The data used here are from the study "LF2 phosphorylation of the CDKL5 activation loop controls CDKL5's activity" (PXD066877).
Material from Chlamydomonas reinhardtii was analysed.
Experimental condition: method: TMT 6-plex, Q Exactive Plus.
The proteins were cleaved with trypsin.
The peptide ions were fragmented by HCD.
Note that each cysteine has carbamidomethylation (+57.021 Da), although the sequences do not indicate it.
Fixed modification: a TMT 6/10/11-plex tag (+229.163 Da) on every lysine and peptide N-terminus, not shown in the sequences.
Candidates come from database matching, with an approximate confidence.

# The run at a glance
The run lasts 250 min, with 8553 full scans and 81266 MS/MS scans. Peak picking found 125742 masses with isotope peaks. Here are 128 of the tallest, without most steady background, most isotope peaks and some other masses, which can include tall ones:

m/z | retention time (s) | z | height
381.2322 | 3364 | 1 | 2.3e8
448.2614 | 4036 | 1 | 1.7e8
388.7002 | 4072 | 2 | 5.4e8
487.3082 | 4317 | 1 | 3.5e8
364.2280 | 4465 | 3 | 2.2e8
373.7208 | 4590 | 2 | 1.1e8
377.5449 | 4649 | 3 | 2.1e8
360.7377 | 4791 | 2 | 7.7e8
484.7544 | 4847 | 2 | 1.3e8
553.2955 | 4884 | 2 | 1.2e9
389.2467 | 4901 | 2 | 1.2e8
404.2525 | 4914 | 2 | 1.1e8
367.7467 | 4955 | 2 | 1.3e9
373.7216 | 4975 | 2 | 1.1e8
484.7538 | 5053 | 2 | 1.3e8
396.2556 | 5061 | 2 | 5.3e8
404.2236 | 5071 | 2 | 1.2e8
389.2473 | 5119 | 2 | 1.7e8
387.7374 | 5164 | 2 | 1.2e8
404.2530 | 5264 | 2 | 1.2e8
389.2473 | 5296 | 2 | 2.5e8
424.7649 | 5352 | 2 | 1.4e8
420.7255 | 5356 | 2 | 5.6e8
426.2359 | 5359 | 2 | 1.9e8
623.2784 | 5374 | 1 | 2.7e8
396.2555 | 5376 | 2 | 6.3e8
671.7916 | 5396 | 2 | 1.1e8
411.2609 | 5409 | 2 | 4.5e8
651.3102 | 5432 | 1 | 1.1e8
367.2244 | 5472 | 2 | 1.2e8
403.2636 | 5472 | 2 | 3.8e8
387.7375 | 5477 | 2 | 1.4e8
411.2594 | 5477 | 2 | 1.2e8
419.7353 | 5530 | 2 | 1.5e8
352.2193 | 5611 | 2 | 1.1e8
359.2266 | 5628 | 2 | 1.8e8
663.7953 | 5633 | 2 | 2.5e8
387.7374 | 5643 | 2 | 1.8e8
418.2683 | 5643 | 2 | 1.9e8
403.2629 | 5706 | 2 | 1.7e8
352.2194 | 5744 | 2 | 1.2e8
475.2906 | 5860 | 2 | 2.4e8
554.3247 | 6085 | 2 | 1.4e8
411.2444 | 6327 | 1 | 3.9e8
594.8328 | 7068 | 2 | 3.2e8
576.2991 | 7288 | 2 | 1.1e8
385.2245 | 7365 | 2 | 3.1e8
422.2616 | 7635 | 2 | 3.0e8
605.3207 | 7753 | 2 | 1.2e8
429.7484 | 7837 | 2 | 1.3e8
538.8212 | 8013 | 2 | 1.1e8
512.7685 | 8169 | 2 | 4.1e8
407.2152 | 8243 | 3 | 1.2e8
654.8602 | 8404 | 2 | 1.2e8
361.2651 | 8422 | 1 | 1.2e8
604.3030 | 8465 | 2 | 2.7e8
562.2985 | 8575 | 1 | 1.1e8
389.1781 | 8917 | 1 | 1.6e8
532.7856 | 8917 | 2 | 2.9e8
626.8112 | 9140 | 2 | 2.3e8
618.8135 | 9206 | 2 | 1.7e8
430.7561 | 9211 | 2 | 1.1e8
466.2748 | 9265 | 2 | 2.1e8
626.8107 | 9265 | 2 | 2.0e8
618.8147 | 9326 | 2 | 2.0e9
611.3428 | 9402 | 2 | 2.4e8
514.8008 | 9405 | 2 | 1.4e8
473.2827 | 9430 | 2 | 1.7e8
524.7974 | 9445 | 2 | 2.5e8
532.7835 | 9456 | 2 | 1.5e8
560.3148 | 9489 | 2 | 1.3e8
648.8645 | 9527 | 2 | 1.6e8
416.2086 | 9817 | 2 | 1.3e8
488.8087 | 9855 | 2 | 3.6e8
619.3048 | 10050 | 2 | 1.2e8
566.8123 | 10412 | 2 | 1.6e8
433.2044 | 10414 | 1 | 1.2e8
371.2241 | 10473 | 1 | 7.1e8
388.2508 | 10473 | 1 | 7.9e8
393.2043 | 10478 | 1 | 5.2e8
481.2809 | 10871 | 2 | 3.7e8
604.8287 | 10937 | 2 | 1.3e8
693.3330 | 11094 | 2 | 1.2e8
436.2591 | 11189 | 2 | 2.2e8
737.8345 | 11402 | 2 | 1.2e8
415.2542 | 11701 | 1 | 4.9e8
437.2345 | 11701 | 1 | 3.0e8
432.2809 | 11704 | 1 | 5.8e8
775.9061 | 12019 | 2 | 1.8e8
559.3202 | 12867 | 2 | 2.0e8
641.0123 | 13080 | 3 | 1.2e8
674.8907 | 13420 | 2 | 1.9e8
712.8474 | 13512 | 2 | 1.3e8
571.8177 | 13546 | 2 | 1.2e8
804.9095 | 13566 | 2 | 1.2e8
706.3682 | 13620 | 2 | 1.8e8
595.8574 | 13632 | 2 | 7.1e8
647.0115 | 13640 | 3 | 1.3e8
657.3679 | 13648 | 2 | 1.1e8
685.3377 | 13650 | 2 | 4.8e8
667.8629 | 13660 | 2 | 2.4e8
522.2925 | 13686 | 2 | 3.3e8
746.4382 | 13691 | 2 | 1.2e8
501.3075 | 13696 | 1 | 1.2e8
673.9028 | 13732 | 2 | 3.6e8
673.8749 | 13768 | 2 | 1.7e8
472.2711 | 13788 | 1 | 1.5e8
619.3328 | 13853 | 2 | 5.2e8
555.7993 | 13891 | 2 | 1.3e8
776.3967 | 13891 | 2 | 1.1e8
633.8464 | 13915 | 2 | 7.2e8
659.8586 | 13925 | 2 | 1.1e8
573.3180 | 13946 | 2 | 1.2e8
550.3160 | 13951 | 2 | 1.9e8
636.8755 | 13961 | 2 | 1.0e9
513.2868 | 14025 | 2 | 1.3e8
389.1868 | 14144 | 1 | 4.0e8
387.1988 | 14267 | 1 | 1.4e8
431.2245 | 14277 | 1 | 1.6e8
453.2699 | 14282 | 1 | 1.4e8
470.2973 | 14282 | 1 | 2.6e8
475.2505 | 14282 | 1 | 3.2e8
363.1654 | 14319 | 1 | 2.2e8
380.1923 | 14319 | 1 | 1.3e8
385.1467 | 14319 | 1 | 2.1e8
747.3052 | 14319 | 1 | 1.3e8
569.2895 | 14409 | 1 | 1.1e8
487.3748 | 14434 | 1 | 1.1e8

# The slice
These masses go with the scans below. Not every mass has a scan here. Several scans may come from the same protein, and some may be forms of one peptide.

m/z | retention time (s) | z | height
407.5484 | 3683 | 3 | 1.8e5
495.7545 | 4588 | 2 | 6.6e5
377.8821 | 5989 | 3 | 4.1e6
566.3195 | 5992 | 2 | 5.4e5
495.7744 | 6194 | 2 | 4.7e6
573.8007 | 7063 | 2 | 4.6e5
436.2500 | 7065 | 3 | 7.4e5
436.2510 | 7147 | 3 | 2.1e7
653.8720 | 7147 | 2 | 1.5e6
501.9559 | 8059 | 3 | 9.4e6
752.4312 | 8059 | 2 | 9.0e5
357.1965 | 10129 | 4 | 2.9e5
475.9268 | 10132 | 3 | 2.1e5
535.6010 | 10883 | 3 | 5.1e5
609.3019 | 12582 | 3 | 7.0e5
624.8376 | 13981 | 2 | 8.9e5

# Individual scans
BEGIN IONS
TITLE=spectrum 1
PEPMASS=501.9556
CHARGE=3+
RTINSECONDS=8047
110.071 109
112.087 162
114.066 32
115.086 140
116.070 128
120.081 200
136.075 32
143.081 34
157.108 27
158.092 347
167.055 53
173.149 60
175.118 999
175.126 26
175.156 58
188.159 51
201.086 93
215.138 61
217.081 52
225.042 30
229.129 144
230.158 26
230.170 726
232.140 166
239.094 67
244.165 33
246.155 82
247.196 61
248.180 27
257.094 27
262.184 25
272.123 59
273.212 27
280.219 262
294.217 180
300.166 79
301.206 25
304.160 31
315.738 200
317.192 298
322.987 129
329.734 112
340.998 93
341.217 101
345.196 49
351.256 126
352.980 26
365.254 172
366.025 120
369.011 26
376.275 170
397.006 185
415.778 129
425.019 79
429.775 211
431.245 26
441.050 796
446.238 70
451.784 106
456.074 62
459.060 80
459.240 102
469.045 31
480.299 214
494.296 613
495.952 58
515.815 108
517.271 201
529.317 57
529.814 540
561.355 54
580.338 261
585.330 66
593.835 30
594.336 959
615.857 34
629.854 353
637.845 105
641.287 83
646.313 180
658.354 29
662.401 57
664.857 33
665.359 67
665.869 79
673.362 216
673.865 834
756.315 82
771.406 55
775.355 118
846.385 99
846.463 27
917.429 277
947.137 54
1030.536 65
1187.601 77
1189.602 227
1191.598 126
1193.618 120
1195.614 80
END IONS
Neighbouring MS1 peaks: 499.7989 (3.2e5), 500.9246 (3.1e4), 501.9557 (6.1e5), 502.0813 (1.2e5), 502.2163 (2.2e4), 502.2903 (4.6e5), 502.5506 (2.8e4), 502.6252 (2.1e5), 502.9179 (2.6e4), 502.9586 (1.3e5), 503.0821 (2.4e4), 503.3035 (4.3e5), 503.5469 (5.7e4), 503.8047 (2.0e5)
Ion assignments: {"imm. R-NH3": 112.087, "int. AA-CO": 115.086, "int. AA": 143.081, "y1-H2O+": 157.108, "y1-NH3+": 158.092, "y1+": 175.118, "int. AE": 201.086, "y2-NH3+": 229.129, "intact tag": 230.170, "y2+": 246.155, "int. AAE": 272.123, "b1++": 294.217, "y3-NH3+": 300.166, "y3+": 317.192, "b2++": 329.734, "b3++": 365.254, "b4++": 429.775, "y4+": 446.238, "b5++": 494.296, "prec-H2O+++": 495.952, "y5+": 517.271, "b6++": 529.814, "b7-H2O++": 585.330, "b7++": 594.336, "b8++": 629.854, "y6+": 646.313, "y7+": 775.355, "y8+": 846.385, "y9+": 917.429}
Candidate: KAAEEAEAAR - 99%
Source protein: Central apparatus associated protein C1a-32 (CHLRE_09g389282v5, Q45QX5)

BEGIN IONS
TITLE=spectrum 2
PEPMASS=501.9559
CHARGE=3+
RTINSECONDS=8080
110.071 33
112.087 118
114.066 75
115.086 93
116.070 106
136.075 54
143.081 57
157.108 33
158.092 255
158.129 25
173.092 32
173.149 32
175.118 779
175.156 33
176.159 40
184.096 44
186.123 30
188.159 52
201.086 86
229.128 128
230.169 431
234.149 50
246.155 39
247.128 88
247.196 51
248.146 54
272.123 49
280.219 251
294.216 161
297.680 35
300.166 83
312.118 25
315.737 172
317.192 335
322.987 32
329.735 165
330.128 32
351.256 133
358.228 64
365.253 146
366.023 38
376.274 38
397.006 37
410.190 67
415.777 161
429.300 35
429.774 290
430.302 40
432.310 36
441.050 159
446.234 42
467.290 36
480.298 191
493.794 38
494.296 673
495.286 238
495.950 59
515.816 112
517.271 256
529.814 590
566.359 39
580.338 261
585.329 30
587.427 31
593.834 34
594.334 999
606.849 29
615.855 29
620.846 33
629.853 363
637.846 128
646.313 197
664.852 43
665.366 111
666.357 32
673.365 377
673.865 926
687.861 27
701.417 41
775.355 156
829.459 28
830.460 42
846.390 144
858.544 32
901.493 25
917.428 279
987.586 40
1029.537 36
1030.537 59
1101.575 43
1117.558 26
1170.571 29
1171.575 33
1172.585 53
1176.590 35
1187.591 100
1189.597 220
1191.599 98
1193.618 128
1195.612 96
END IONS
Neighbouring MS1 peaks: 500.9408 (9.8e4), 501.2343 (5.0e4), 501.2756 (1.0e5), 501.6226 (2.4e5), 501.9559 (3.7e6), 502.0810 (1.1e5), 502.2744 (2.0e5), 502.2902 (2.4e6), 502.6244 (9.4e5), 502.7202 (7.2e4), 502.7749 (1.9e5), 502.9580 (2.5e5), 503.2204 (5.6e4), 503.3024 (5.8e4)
Same precursor as scan 1. Recurring here: that scan's y2+, y3+, y4+, y5+, y6+, y7+, y8+ and y9+.
Ion assignments: {"imm. R-NH3": 112.087, "int. AA-CO": 115.086, "int. AA": 143.081, "y1-H2O+": 157.108, "y1-NH3+": 158.092, "int. AE-CO": 173.092, "y1+": 175.118, "int. AE": 201.086, "y2-NH3+": 229.128, "intact tag": 230.169, "y2+": 246.155, "int. AAE": 272.123, "b1++": 294.216, "y3-NH3+": 300.166, "int. AEE-H2O": 312.118, "y3+": 317.192, "b2++": 329.735, "int. AEE": 330.128, "b3++": 365.253, "b4++": 429.774, "y4+": 446.234, "b5++": 494.296, "prec-H2O+++": 495.950, "y5+": 517.271, "b6++": 529.814, "b7-H2O++": 585.329, "b1+": 587.427, "b7++": 594.334, "b8-H2O++": 620.846, "b8++": 629.853, "y6+": 646.313, "b9++": 665.366, "y7+": 775.355, "y8+": 846.390, "b4+": 858.544, "y9+": 917.428, "b5+": 987.586}
Candidate: KAAEEAEAAR - 99%
Source protein: Central apparatus associated protein C1a-32 (CHLRE_09g389282v5, Q45QX5)

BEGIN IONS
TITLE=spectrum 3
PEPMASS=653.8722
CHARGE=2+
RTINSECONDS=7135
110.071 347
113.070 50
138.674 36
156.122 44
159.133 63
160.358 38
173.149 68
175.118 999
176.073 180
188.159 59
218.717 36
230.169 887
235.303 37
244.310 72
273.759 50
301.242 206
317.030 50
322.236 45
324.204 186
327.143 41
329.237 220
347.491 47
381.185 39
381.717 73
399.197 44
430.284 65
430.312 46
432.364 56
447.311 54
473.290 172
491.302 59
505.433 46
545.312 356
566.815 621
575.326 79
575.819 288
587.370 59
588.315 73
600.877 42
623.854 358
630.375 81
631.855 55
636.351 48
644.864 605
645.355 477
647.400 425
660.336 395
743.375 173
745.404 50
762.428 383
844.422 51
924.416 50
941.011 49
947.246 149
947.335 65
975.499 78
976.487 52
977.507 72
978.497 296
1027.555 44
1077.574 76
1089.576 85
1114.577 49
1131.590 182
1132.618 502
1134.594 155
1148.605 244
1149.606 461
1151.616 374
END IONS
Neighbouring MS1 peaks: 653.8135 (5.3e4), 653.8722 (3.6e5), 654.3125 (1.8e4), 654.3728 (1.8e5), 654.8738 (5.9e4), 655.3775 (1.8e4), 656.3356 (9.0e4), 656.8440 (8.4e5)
Ion assignments: {"y1+": 175.118, "intact tag": 230.169, "a1+": 301.242, "b1+": 329.237, "y4++": 381.717, "b2+": 430.284, "int. DK": 473.290, "b3+": 545.312, "b6++": 566.815, "int. DDK": 588.315, "y3-NH3+": 630.375, "prec-H2O++": 644.864, "prec-NH3++": 645.355, "y3+": 647.400, "b4+": 660.336, "y4-NH3+": 745.404, "y4+": 762.428, "y6+": 978.497, "b6+": 1132.618}
Candidate: VTDDKDR - 85%
Source protein: Uncharacterized protein (CHLRE_09g392282v5, A0A2K3DE97)

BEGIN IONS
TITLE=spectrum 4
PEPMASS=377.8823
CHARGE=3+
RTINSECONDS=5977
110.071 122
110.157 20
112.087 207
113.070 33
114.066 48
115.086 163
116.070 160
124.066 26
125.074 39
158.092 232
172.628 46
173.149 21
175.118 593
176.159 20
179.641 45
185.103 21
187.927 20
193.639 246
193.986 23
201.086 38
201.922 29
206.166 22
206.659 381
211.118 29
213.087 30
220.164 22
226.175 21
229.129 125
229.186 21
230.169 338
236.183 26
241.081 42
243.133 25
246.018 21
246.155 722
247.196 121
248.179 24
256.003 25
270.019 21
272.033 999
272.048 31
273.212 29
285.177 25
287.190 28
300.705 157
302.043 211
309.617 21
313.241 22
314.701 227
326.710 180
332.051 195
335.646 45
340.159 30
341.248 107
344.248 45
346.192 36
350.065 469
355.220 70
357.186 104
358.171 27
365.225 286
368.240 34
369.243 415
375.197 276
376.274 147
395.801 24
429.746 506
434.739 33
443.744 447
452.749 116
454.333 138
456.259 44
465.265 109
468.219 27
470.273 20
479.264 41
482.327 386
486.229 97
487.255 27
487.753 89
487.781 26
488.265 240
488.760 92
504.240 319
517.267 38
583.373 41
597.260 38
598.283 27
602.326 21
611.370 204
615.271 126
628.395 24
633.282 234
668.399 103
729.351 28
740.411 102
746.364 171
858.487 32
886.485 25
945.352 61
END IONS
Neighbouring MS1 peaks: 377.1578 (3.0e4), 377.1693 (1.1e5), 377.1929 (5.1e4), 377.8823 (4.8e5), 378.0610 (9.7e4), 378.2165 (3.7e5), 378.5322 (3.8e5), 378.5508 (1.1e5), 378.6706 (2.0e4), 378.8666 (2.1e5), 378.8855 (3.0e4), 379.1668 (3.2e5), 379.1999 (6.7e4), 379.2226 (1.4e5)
Ion assignments: {"imm. R-NH3": 112.087, "y1-NH3+": 158.092, "y1+": 175.118, "b1++": 193.639, "y2-NH3+": 229.129, "intact tag": 230.169, "y2+": 246.155, "b3++": 314.701, "y3-H2O+": 357.186, "y3-NH3+": 358.171, "y3+": 375.197, "b5-H2O++": 434.739, "b5++": 443.744, "b6++": 479.264, "b2-NH3+": 482.327, "y4-H2O+": 486.229, "y4+": 504.240, "b3-NH3+": 611.370, "y5-H2O+": 615.271, "b3+": 628.395, "y5+": 633.282, "b4-NH3+": 740.411, "y6+": 746.364, "a5+": 858.487, "b5+": 886.485}
Candidate: RLEEEAR - 98%
Source protein: Central apparatus associated protein C1a-32 (CHLRE_09g389282v5, Q45QX5)

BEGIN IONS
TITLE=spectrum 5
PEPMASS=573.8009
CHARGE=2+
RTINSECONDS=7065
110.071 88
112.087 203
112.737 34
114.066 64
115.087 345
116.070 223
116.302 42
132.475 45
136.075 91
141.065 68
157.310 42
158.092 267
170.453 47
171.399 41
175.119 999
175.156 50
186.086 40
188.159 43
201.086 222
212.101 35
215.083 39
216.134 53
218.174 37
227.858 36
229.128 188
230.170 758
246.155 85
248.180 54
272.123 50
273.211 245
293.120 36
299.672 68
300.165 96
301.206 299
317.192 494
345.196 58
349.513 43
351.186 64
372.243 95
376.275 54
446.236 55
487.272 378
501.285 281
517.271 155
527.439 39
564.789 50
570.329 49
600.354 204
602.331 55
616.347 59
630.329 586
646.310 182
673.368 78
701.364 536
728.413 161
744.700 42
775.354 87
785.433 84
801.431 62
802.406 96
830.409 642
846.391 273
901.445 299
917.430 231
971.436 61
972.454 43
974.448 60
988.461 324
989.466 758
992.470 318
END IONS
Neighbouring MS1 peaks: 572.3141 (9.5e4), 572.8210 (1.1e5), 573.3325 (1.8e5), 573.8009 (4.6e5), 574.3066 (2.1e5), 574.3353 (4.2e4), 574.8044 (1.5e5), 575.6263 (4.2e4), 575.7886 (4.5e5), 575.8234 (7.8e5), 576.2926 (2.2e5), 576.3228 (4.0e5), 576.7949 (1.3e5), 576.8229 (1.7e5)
Against scan 1, this peptide measures about 357.26 Da lighter. Shared peaks include that scan's y1+, y2+, y3+, y4+, y5+, y6+, y7+ and y8+.
Ion assignments: {"imm. R-NH3": 112.087, "y1-NH3+": 158.092, "y1+": 175.119, "int. AE": 201.086, "y2-NH3+": 229.128, "intact tag": 230.170, "y2+": 246.155, "int. AEA": 272.123, "a1+": 273.211, "y3-NH3+": 300.165, "b1+": 301.206, "y3+": 317.192, "b2+": 372.243, "y4+": 446.236, "b3+": 501.285, "y5+": 517.271, "prec-H2O++": 564.789, "a4+": 602.331, "b4+": 630.329, "y6+": 646.310, "a5+": 673.368, "b5+": 701.364, "y7+": 775.354, "a6+": 802.406, "b6+": 830.409, "y8+": 846.391, "b7+": 901.445}
Candidate: AAEEAEAAR - 99%
Source protein: Central apparatus associated protein C1a-32 (CHLRE_09g389282v5, Q45QX5)

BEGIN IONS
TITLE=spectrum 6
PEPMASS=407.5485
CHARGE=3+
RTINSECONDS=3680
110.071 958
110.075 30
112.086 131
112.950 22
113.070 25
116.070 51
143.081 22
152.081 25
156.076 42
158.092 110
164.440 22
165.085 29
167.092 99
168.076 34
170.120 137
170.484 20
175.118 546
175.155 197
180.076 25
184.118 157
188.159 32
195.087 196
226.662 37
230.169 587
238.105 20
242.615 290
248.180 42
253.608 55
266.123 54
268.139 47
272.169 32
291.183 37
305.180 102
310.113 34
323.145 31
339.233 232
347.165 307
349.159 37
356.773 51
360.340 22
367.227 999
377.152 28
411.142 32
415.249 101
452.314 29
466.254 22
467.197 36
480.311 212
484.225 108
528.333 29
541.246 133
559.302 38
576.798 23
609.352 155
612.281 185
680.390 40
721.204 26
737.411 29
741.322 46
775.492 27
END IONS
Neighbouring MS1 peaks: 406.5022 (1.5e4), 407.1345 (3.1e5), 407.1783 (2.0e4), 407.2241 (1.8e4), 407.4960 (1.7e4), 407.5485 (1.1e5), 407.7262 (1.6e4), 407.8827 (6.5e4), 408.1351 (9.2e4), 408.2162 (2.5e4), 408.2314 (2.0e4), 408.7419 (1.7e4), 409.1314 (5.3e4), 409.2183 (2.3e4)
Ion assignments: {"imm. H": 110.071, "imm. R-NH3": 112.086, "y1-NH3+": 158.092, "int. GH-CO": 167.092, "y1+": 175.118, "b1++": 184.118, "int. GH": 195.087, "intact tag": 230.169, "y4++": 242.615, "int. AGH": 266.123, "b3++": 305.180, "int. HGD": 310.113, "int. AGHG": 323.145, "a1+": 339.233, "y3+": 347.165, "b1+": 367.227, "a2+": 452.314, "b7++": 466.254, "y4-NH3+": 467.197, "b2+": 480.311, "y4+": 484.225, "y5+": 541.246, "b3+": 609.352, "y6+": 612.281, "b4+": 680.390, "b5+": 737.411, "y7+": 741.322}
Candidate: HIEAGHGDR - 99%
Source protein: Acetyl-coenzyme A synthetase (CHLRE_01g071662v5, A0A2K3E8I5)

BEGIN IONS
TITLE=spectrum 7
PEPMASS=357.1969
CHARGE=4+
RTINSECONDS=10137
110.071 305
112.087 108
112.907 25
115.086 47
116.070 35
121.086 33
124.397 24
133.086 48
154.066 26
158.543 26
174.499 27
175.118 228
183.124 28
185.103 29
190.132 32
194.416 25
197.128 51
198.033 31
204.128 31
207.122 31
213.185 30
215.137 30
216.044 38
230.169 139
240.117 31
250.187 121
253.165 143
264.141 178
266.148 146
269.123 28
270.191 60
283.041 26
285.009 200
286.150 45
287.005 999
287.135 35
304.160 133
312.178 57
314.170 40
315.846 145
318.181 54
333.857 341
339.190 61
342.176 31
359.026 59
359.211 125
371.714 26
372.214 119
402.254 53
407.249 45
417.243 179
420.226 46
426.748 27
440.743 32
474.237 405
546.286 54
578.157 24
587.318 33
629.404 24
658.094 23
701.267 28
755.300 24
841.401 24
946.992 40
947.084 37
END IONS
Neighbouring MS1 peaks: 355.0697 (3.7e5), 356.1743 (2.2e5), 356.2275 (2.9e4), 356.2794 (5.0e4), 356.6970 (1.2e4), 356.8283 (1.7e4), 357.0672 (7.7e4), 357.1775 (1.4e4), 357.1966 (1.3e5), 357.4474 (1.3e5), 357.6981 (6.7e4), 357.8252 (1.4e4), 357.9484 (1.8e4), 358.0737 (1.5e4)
Ion assignments: {"imm. H": 110.071, "imm. R-NH3": 112.087, "y1+": 175.118, "intact tag": 230.169, "y2-H2O+": 286.150, "y2-NH3+": 287.135, "y2+": 304.160, "y7+++": 318.181, "y5++": 342.176, "b1+": 359.211, "b4++": 372.214, "int. LRH": 407.249, "y3+": 417.243, "y6++": 420.226, "b5++": 440.743, "b2+": 474.237, "y4+": 546.286, "b3+": 587.318}
Candidate: EDLRHELER - 99%
Source protein: Uncharacterized protein (CHLRE_03g149550v5, A0A2K3DVM8)

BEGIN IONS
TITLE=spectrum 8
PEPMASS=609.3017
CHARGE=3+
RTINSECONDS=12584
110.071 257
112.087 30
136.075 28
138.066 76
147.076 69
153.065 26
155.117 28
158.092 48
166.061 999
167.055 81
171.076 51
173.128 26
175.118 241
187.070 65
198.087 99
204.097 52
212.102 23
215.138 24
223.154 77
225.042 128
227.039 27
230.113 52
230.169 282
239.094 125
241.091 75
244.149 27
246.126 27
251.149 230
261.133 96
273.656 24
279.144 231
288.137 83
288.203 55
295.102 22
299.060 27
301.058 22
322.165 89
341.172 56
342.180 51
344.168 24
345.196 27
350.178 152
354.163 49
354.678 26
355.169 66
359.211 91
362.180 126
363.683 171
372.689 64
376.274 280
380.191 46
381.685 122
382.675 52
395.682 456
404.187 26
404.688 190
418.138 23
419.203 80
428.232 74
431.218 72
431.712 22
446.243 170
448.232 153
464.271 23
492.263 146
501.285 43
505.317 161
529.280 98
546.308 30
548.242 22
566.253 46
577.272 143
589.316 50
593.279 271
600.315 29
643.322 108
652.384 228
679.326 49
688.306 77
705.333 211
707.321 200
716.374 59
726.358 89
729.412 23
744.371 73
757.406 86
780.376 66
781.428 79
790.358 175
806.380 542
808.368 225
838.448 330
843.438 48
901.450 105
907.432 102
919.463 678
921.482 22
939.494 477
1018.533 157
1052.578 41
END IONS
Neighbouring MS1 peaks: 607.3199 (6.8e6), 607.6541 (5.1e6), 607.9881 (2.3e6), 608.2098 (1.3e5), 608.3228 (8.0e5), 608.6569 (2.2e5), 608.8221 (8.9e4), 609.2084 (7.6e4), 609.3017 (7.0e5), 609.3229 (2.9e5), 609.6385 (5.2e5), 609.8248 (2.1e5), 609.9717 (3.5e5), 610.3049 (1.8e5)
Ion assignments: {"imm. R-NH3": 112.087, "y1-NH3+": 158.092, "y1+": 175.118, "intact tag": 230.169, "y2+": 288.203, "y5-H2O++": 344.168, "b1+": 359.211, "int. QEC": 418.138, "b2-H2O+": 428.232, "b2+": 446.243, "y3+": 448.232, "b3-CH4SO+": 529.280, "y4+": 577.272, "b3+": 593.279, "b4-CH4SO+": 643.322, "a4+": 679.326, "y5-NH3+": 688.306, "y5+": 705.333, "b4+": 707.321, "b5-CH4SO+": 744.371, "a5+": 780.376, "b5-H2O+": 790.358, "y6+": 806.380, "b5+": 808.368, "b6-CH4SO+": 843.438, "y7-H2O+": 901.450, "b6+": 907.432, "y7+": 919.463, "y8+": 1018.533}
Candidate: ESM(+15.99)NTVLTQECIR - 99%
Source protein: Uncharacterized protein (CHLRE_09g392282v5, A0A2K3DE97)

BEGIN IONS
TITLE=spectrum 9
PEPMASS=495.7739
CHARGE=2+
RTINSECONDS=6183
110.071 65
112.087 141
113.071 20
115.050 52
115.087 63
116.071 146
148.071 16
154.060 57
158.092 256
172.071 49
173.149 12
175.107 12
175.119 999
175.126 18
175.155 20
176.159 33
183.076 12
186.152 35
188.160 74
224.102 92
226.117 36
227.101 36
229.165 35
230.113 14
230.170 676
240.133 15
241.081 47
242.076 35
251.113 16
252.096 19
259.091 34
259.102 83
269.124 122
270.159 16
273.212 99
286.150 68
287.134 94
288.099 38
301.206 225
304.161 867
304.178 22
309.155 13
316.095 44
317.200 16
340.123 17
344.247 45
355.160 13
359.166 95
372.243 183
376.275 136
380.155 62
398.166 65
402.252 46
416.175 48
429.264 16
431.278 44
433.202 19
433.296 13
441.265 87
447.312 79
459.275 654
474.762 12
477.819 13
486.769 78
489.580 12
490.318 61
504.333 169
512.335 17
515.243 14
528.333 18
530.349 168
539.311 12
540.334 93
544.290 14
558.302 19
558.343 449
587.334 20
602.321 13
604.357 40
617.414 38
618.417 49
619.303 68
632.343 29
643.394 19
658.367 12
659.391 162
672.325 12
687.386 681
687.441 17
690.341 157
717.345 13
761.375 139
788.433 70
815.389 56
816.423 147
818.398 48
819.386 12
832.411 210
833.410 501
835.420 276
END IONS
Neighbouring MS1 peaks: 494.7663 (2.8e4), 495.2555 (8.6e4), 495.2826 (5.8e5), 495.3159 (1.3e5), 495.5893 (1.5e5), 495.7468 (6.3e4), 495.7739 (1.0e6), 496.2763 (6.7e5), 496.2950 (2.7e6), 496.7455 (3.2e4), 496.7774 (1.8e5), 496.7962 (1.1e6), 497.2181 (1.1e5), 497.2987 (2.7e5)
Ion assignments: {"imm. R-NH3": 112.087, "y1-NH3+": 158.092, "y1+": 175.119, "intact tag": 230.170, "int. EE-H2O": 241.081, "int. EE": 259.091, "a1+": 273.212, "y2-H2O+": 286.150, "y2-NH3+": 287.134, "b1+": 301.206, "y2+": 304.161, "a2+": 344.247, "b2+": 372.243, "y3-NH3+": 416.175, "a3+": 431.278, "y3+": 433.202, "b3-H2O+": 441.265, "b3+": 459.275, "prec-H2O++": 486.769, "y4-NH3+": 515.243, "a4+": 530.349, "b4-H2O+": 540.334, "b4+": 558.343, "y5+": 619.303, "a5+": 659.391, "y6-H2O+": 672.325, "b5+": 687.386, "y6+": 690.341, "a6+": 788.433, "b6+": 816.423}
Candidate: AASVEER - 99%
Source protein: Uncharacterized protein (CHLRE_09g392282v5, A0A2K3DE97)

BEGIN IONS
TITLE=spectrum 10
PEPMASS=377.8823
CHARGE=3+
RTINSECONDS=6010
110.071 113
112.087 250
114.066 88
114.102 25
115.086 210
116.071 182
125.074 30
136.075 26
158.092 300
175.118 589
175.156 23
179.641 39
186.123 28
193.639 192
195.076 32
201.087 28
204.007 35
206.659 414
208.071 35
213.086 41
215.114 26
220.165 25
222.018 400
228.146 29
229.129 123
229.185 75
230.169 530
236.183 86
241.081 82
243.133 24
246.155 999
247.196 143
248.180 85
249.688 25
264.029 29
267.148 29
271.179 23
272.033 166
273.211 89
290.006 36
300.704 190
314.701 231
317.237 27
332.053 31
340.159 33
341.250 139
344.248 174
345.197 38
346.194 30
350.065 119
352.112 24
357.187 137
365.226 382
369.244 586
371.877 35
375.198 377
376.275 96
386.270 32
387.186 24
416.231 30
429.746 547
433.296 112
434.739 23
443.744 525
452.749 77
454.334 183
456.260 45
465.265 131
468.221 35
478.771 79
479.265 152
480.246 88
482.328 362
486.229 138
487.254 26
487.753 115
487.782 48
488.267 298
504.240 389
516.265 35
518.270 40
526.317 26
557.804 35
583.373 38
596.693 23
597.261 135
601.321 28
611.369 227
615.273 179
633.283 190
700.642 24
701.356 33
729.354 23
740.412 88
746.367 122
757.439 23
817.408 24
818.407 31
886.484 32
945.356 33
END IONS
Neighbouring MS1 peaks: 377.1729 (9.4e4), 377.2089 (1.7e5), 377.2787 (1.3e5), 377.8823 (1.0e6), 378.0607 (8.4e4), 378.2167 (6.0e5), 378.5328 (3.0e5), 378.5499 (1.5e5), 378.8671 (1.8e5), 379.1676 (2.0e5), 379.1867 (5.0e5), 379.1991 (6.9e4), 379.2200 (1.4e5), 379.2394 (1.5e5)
The same precursor as scan 4. Shared peaks include that scan's b5++, b6++, y1+, y2+, y3+, y4+, y5+ and y6+.
Ion assignments: {"imm. R-NH3": 112.087, "y1-NH3+": 158.092, "y1+": 175.118, "b1++": 193.639, "int. EA": 201.087, "y2-H2O+": 228.146, "y2-NH3+": 229.129, "intact tag": 230.169, "int. LE": 243.133, "y2+": 246.155, "b3++": 314.701, "y3-H2O+": 357.187, "prec-H2O+++": 371.877, "y3+": 375.198, "b1+": 386.270, "b5-H2O++": 434.739, "b5++": 443.744, "b6++": 479.265, "b2-NH3+": 482.328, "y4-H2O+": 486.229, "y4+": 504.240, "b3-NH3+": 611.369, "y5-H2O+": 615.273, "y5+": 633.283, "b4-NH3+": 740.412, "y6+": 746.367, "b4+": 757.439, "b5+": 886.484}
Candidate: RLEEEAR - 98%
Source protein: Central apparatus associated protein C1a-32 (CHLRE_09g389282v5, Q45QX5)

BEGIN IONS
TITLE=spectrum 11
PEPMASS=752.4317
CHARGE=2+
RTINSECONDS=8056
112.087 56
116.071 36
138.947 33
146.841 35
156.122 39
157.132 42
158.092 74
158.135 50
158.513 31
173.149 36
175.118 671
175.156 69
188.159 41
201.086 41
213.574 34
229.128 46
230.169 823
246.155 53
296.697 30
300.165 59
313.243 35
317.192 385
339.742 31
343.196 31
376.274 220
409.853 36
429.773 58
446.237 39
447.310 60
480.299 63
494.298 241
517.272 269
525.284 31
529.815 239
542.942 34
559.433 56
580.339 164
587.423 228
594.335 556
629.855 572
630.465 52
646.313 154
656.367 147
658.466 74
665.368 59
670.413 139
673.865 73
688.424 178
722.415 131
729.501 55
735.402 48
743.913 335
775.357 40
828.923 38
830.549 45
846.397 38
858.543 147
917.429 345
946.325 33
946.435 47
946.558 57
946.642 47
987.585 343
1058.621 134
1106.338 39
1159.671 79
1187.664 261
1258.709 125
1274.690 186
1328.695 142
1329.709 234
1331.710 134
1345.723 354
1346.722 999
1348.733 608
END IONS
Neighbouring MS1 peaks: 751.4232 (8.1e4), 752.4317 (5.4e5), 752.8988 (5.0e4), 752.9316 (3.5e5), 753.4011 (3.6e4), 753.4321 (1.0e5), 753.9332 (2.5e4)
Same neutral mass as scan 2, in a different charge state and at about the same time. Recurring here: that scan's y2+, y3+, y4+, y5+, y6+, y7+, y8+ and y9+.
Ion assignments: {"imm. R-NH3": 112.087, "y1-NH3+": 158.092, "y1+": 175.118, "int. AE": 201.086, "y2-NH3+": 229.128, "intact tag": 230.169, "y2+": 246.155, "y3-NH3+": 300.165, "y3+": 317.192, "y4+": 446.237, "b5++": 494.298, "y5+": 517.272, "b6++": 529.815, "a1+": 559.433, "b1+": 587.423, "b7++": 594.335, "b8++": 629.855, "a2+": 630.465, "y6+": 646.313, "b9-H2O++": 656.367, "b2+": 658.466, "b9++": 665.368, "b3+": 729.501, "prec-NH3++": 743.913, "y7+": 775.357, "a4+": 830.549, "y8+": 846.397, "b4+": 858.543, "y9+": 917.429, "b5+": 987.585, "b6+": 1058.621, "a7+": 1159.671, "b7+": 1187.664, "b8+": 1258.709}
Candidate: KAAEEAEAAR - 99%
Source protein: Central apparatus associated protein C1a-32 (CHLRE_09g389282v5, Q45QX5)

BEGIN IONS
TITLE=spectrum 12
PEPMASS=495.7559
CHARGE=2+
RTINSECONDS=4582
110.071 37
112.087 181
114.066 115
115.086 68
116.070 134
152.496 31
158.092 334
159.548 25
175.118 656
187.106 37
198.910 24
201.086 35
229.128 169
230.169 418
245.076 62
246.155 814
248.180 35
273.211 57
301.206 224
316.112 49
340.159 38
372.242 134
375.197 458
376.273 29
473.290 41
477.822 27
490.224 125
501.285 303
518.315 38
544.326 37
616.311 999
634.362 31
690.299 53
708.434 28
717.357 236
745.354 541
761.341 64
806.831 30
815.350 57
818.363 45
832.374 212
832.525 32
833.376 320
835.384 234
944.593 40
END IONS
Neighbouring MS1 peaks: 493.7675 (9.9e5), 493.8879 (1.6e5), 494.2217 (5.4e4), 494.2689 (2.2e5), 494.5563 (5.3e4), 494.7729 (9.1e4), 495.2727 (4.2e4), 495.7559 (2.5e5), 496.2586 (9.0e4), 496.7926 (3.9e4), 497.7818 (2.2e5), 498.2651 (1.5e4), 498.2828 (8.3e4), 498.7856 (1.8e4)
Ion assignments: {"imm. R-NH3": 112.087, "y1-NH3+": 158.092, "y1+": 175.118, "int. AE": 201.086, "y2-NH3+": 229.128, "intact tag": 230.169, "int. ED": 245.076, "y2+": 246.155, "a1+": 273.211, "b1+": 301.206, "int. AED": 316.112, "b2+": 372.242, "y3+": 375.197, "a3+": 473.290, "y4+": 490.224, "b3+": 501.285, "b4+": 616.311, "y6+": 690.299, "a5+": 717.357, "b5+": 745.354}
Candidate: AAEDEAR - 90%
Source protein: Central apparatus associated protein C1a-32 (CHLRE_09g389282v5, Q45QX5)

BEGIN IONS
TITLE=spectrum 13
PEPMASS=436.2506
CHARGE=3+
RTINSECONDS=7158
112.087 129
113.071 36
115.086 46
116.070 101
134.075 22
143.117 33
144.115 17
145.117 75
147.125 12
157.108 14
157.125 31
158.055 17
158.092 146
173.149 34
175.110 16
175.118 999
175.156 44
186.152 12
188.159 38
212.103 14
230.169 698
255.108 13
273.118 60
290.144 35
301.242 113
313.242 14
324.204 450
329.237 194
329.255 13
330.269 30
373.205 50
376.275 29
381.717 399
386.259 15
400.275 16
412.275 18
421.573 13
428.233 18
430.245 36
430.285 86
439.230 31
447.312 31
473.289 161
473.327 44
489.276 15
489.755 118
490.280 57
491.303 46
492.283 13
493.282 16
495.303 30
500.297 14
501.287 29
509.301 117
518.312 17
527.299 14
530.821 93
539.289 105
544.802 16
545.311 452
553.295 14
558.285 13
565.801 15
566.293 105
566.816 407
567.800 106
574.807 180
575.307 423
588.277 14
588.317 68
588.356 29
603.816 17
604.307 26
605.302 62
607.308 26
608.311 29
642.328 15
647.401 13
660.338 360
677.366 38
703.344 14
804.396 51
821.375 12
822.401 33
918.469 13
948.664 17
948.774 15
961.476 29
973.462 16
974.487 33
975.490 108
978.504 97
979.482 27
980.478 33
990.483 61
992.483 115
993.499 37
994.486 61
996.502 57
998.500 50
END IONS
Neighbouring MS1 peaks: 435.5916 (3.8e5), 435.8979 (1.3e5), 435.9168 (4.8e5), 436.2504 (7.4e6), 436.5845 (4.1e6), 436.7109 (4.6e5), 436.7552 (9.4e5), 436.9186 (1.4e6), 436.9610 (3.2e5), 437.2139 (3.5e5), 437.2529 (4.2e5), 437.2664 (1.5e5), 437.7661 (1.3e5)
Same neutral mass as scan 3, in a different charge state and at about the same time. Recurring here: scan 3's b2+, b3+, b4+, b6++, y1+, y3+, y4++ and y6+.
Ion assignments: {"imm. R-NH3": 112.087, "y1-H2O+": 157.108, "y1-NH3+": 158.092, "y1+": 175.118, "intact tag": 230.169, "y2-NH3+": 273.118, "y2+": 290.144, "a1+": 301.242, "y3++": 324.204, "b1+": 329.237, "y4-NH3++": 373.205, "y4++": 381.717, "b2-H2O+": 412.275, "prec-H2O+++": 430.245, "b2+": 430.285, "y5++": 439.230, "int. DK": 473.289, "y6++": 489.755, "b5-H2O++": 500.297, "b5++": 509.301, "b3-H2O+": 527.299, "b3+": 545.311, "b6++": 566.816, "int. DDK": 588.317, "b4-H2O+": 642.328, "y3+": 647.401, "b4+": 660.338, "int. DDKD": 703.344, "y6-NH3+": 961.476, "y6+": 978.504}
Candidate: VTDDKDR - 99%
Source protein: Uncharacterized protein (CHLRE_09g392282v5, A0A2K3DE97)

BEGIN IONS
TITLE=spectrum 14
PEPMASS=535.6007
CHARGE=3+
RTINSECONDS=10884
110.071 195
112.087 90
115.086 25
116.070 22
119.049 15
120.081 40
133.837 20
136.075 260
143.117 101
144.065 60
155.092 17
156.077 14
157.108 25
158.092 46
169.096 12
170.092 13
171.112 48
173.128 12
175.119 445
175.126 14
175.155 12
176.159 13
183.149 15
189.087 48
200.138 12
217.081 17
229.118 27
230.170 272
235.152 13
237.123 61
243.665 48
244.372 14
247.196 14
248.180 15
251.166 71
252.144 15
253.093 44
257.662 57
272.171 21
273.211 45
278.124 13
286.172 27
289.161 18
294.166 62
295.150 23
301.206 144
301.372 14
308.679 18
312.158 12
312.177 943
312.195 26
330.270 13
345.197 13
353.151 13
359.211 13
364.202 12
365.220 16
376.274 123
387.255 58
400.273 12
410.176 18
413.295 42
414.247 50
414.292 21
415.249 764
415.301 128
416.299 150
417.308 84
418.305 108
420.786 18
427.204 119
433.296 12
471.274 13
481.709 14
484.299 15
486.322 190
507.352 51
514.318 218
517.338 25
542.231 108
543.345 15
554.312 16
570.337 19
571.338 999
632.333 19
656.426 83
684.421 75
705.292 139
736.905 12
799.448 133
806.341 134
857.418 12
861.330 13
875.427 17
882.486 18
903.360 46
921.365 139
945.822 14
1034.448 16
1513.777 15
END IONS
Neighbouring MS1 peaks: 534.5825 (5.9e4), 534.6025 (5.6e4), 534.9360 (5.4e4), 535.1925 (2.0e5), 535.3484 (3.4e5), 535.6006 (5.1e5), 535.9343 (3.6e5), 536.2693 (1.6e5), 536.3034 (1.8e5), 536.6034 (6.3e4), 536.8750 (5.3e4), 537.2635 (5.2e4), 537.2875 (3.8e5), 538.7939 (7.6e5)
Ion assignments: {"imm. H": 110.071, "imm. R-NH3": 112.087, "imm. Y": 136.075, "int. GI-CO": 143.117, "y1-H2O+": 157.108, "y1-NH3+": 158.092, "int. GI": 171.112, "y1+": 175.119, "int. DT-CO": 189.087, "int. DT": 217.081, "int. ID": 229.118, "intact tag": 230.170, "int. DH": 253.093, "a1+": 273.211, "y2-H2O+": 294.166, "y2-NH3+": 295.150, "b1+": 301.206, "y2+": 312.177, "y5++": 353.151, "a2+": 387.255, "y3-NH3+": 410.176, "b2+": 415.249, "y3+": 427.204, "a3+": 486.322, "b3+": 514.318, "y4+": 542.231, "a4+": 543.345, "b4-NH3+": 554.312, "b4+": 571.338, "a5+": 656.426, "b5+": 684.421, "y5+": 705.292, "b6+": 799.448, "y6+": 806.341, "b7-H2O+": 882.486, "y7-H2O+": 903.360, "y7+": 921.365, "y8+": 1034.448}
Candidate: ANVGIDTYDDHR - 99%
Source protein: 3-phosphoshikimate 1-carboxyvinyltransferase (CHLRE_03g181300v5, A8JH48)

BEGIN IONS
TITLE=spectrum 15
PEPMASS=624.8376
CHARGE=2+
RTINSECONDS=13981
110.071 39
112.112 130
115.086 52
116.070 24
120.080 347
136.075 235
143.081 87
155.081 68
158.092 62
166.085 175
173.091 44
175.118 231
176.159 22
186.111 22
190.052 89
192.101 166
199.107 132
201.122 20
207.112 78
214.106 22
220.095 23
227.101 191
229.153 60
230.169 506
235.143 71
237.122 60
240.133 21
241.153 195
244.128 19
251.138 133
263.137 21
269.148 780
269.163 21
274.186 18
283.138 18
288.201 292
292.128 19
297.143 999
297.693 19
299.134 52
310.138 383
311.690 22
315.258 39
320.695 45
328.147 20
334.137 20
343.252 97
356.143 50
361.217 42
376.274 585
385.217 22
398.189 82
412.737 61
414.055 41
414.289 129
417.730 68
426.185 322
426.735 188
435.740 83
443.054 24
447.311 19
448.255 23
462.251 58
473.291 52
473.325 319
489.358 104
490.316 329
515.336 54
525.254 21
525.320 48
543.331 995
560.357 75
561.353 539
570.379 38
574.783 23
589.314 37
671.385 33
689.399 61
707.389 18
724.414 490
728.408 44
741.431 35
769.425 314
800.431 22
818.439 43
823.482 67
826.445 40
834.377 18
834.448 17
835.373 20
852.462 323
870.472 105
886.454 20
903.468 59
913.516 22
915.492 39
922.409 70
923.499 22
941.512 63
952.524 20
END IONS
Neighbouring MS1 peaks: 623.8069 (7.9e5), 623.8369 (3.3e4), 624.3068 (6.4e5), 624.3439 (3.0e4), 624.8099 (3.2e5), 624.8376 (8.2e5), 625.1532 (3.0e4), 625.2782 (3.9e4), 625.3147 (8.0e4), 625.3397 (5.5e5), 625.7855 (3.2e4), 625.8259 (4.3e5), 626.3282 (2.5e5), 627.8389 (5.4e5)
Ion assignments: {"imm. F": 120.080, "y1+": 166.085, "intact tag": 230.169, "y2+": 237.122, "int. TAA": 244.128, "int. PET-H2O": 310.138, "a1+": 315.258, "int. PET": 328.147, "b1+": 343.252, "int. EPE": 356.143, "b2+": 414.289, "a3+": 515.336, "b3-H2O+": 525.320, "b3+": 543.331, "a5+": 741.431, "b5+": 769.425, "y8+": 835.373, "b6-H2O+": 852.462, "b6+": 870.472, "a7+": 913.516, "b7-H2O+": 923.499, "b7+": 941.512}
Candidate: LAEPETAAAF - 99%
Source protein: Central apparatus associated protein C1a-32 (CHLRE_09g389282v5, Q45QX5)

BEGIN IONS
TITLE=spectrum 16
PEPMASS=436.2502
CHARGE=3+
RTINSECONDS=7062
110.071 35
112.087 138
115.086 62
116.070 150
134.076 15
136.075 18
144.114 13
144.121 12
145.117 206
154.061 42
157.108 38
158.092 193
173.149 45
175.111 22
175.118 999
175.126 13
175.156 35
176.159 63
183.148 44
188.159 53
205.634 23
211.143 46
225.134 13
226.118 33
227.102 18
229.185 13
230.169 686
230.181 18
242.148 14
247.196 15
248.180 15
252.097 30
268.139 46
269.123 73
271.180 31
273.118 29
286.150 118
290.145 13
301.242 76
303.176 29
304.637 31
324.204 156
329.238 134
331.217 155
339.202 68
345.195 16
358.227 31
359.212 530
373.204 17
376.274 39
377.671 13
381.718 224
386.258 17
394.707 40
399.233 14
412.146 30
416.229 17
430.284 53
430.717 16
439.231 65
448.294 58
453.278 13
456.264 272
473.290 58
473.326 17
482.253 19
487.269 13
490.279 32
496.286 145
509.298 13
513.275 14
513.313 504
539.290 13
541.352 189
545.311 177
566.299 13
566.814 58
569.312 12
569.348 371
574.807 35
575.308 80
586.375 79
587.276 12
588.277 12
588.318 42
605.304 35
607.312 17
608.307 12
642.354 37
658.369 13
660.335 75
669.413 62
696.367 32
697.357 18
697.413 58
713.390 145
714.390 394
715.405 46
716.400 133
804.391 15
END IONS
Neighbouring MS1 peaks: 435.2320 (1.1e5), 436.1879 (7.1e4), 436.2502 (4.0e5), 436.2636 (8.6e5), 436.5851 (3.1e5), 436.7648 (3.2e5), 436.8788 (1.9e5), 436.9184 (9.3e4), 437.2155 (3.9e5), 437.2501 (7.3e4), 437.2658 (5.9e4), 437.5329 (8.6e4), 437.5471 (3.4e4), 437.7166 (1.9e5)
Same neutral mass as scan 3, in a different charge state. Shared peaks include scan 3's b1+, b2+, b3+, b4+, b6++, y1+ and y4++.
Ion assignments: {"imm. R-NH3": 112.087, "y1-H2O+": 157.108, "y1-NH3+": 158.092, "y1+": 175.118, "intact tag": 230.169, "y2-NH3+": 273.118, "y2+": 290.145, "a1+": 301.242, "y3++": 324.204, "b1+": 329.238, "y4-NH3++": 373.204, "y4++": 381.718, "b2+": 430.284, "y5-NH3++": 430.717, "y5++": 439.231, "b5++": 509.298, "b3+": 545.311, "b6++": 566.814, "int. DDK": 588.318, "b4+": 660.335}
Candidate: VTDDKDR - 99%
Source protein: Uncharacterized protein (CHLRE_09g392282v5, A0A2K3DE97)

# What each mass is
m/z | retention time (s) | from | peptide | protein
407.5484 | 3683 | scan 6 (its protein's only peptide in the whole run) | HIEAGHGDR | Acetyl-coenzyme A synthetase (A0A2K3E8I5) (rests on one peptide)
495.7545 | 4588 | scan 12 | AAEDEAR | Central apparatus associated protein C1a-32 (Q45QX5)
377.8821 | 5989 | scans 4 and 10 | RLEEEAR | Central apparatus associated protein C1a-32 (Q45QX5)
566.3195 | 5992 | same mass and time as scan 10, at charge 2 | RLEEEAR | Central apparatus associated protein C1a-32 (Q45QX5)
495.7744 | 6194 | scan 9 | AASVEER | Uncharacterized protein (A0A2K3DE97)
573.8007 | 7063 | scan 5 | AAEEAEAAR | Central apparatus associated protein C1a-32 (Q45QX5)
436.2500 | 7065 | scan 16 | VTDDKDR | Uncharacterized protein (A0A2K3DE97)
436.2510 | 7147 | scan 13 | VTDDKDR | Uncharacterized protein (A0A2K3DE97)
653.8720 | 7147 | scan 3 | VTDDKDR | Uncharacterized protein (A0A2K3DE97)
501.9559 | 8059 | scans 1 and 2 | KAAEEAEAAR | Central apparatus associated protein C1a-32 (Q45QX5)
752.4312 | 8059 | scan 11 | KAAEEAEAAR | Central apparatus associated protein C1a-32 (Q45QX5)
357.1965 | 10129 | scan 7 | EDLRHELER | Uncharacterized protein (A0A2K3DVM8)
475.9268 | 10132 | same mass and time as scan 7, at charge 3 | EDLRHELER | Uncharacterized protein (A0A2K3DVM8)
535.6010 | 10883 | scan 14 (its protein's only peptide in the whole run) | ANVGIDTYDDHR | 3-phosphoshikimate 1-carboxyvinyltransferase (A8JH48) (rests on one peptide)
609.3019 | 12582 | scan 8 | ESM(+15.99)NTVLTQECIR | Uncharacterized protein (A0A2K3DE97)
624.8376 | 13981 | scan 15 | LAEPETAAAF | Central apparatus associated protein C1a-32 (Q45QX5)

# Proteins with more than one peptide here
- Scans 1, 2, 4, 5, 10, 11, 12 and 15: 5 peptides of Central apparatus associated protein C1a-32 (CHLRE_09g389282v5, Q45QX5). These scans cover residues 22-31, 192-201 and 208-221 of its 286 residues.
- Scans 3, 8, 9, 13 and 16: 3 peptides of Uncharacterized protein (CHLRE_09g392282v5, A0A2K3DE97). These scans cover residues 3378-3384, 3773-3779 and 3907-3919 of its 4165 residues.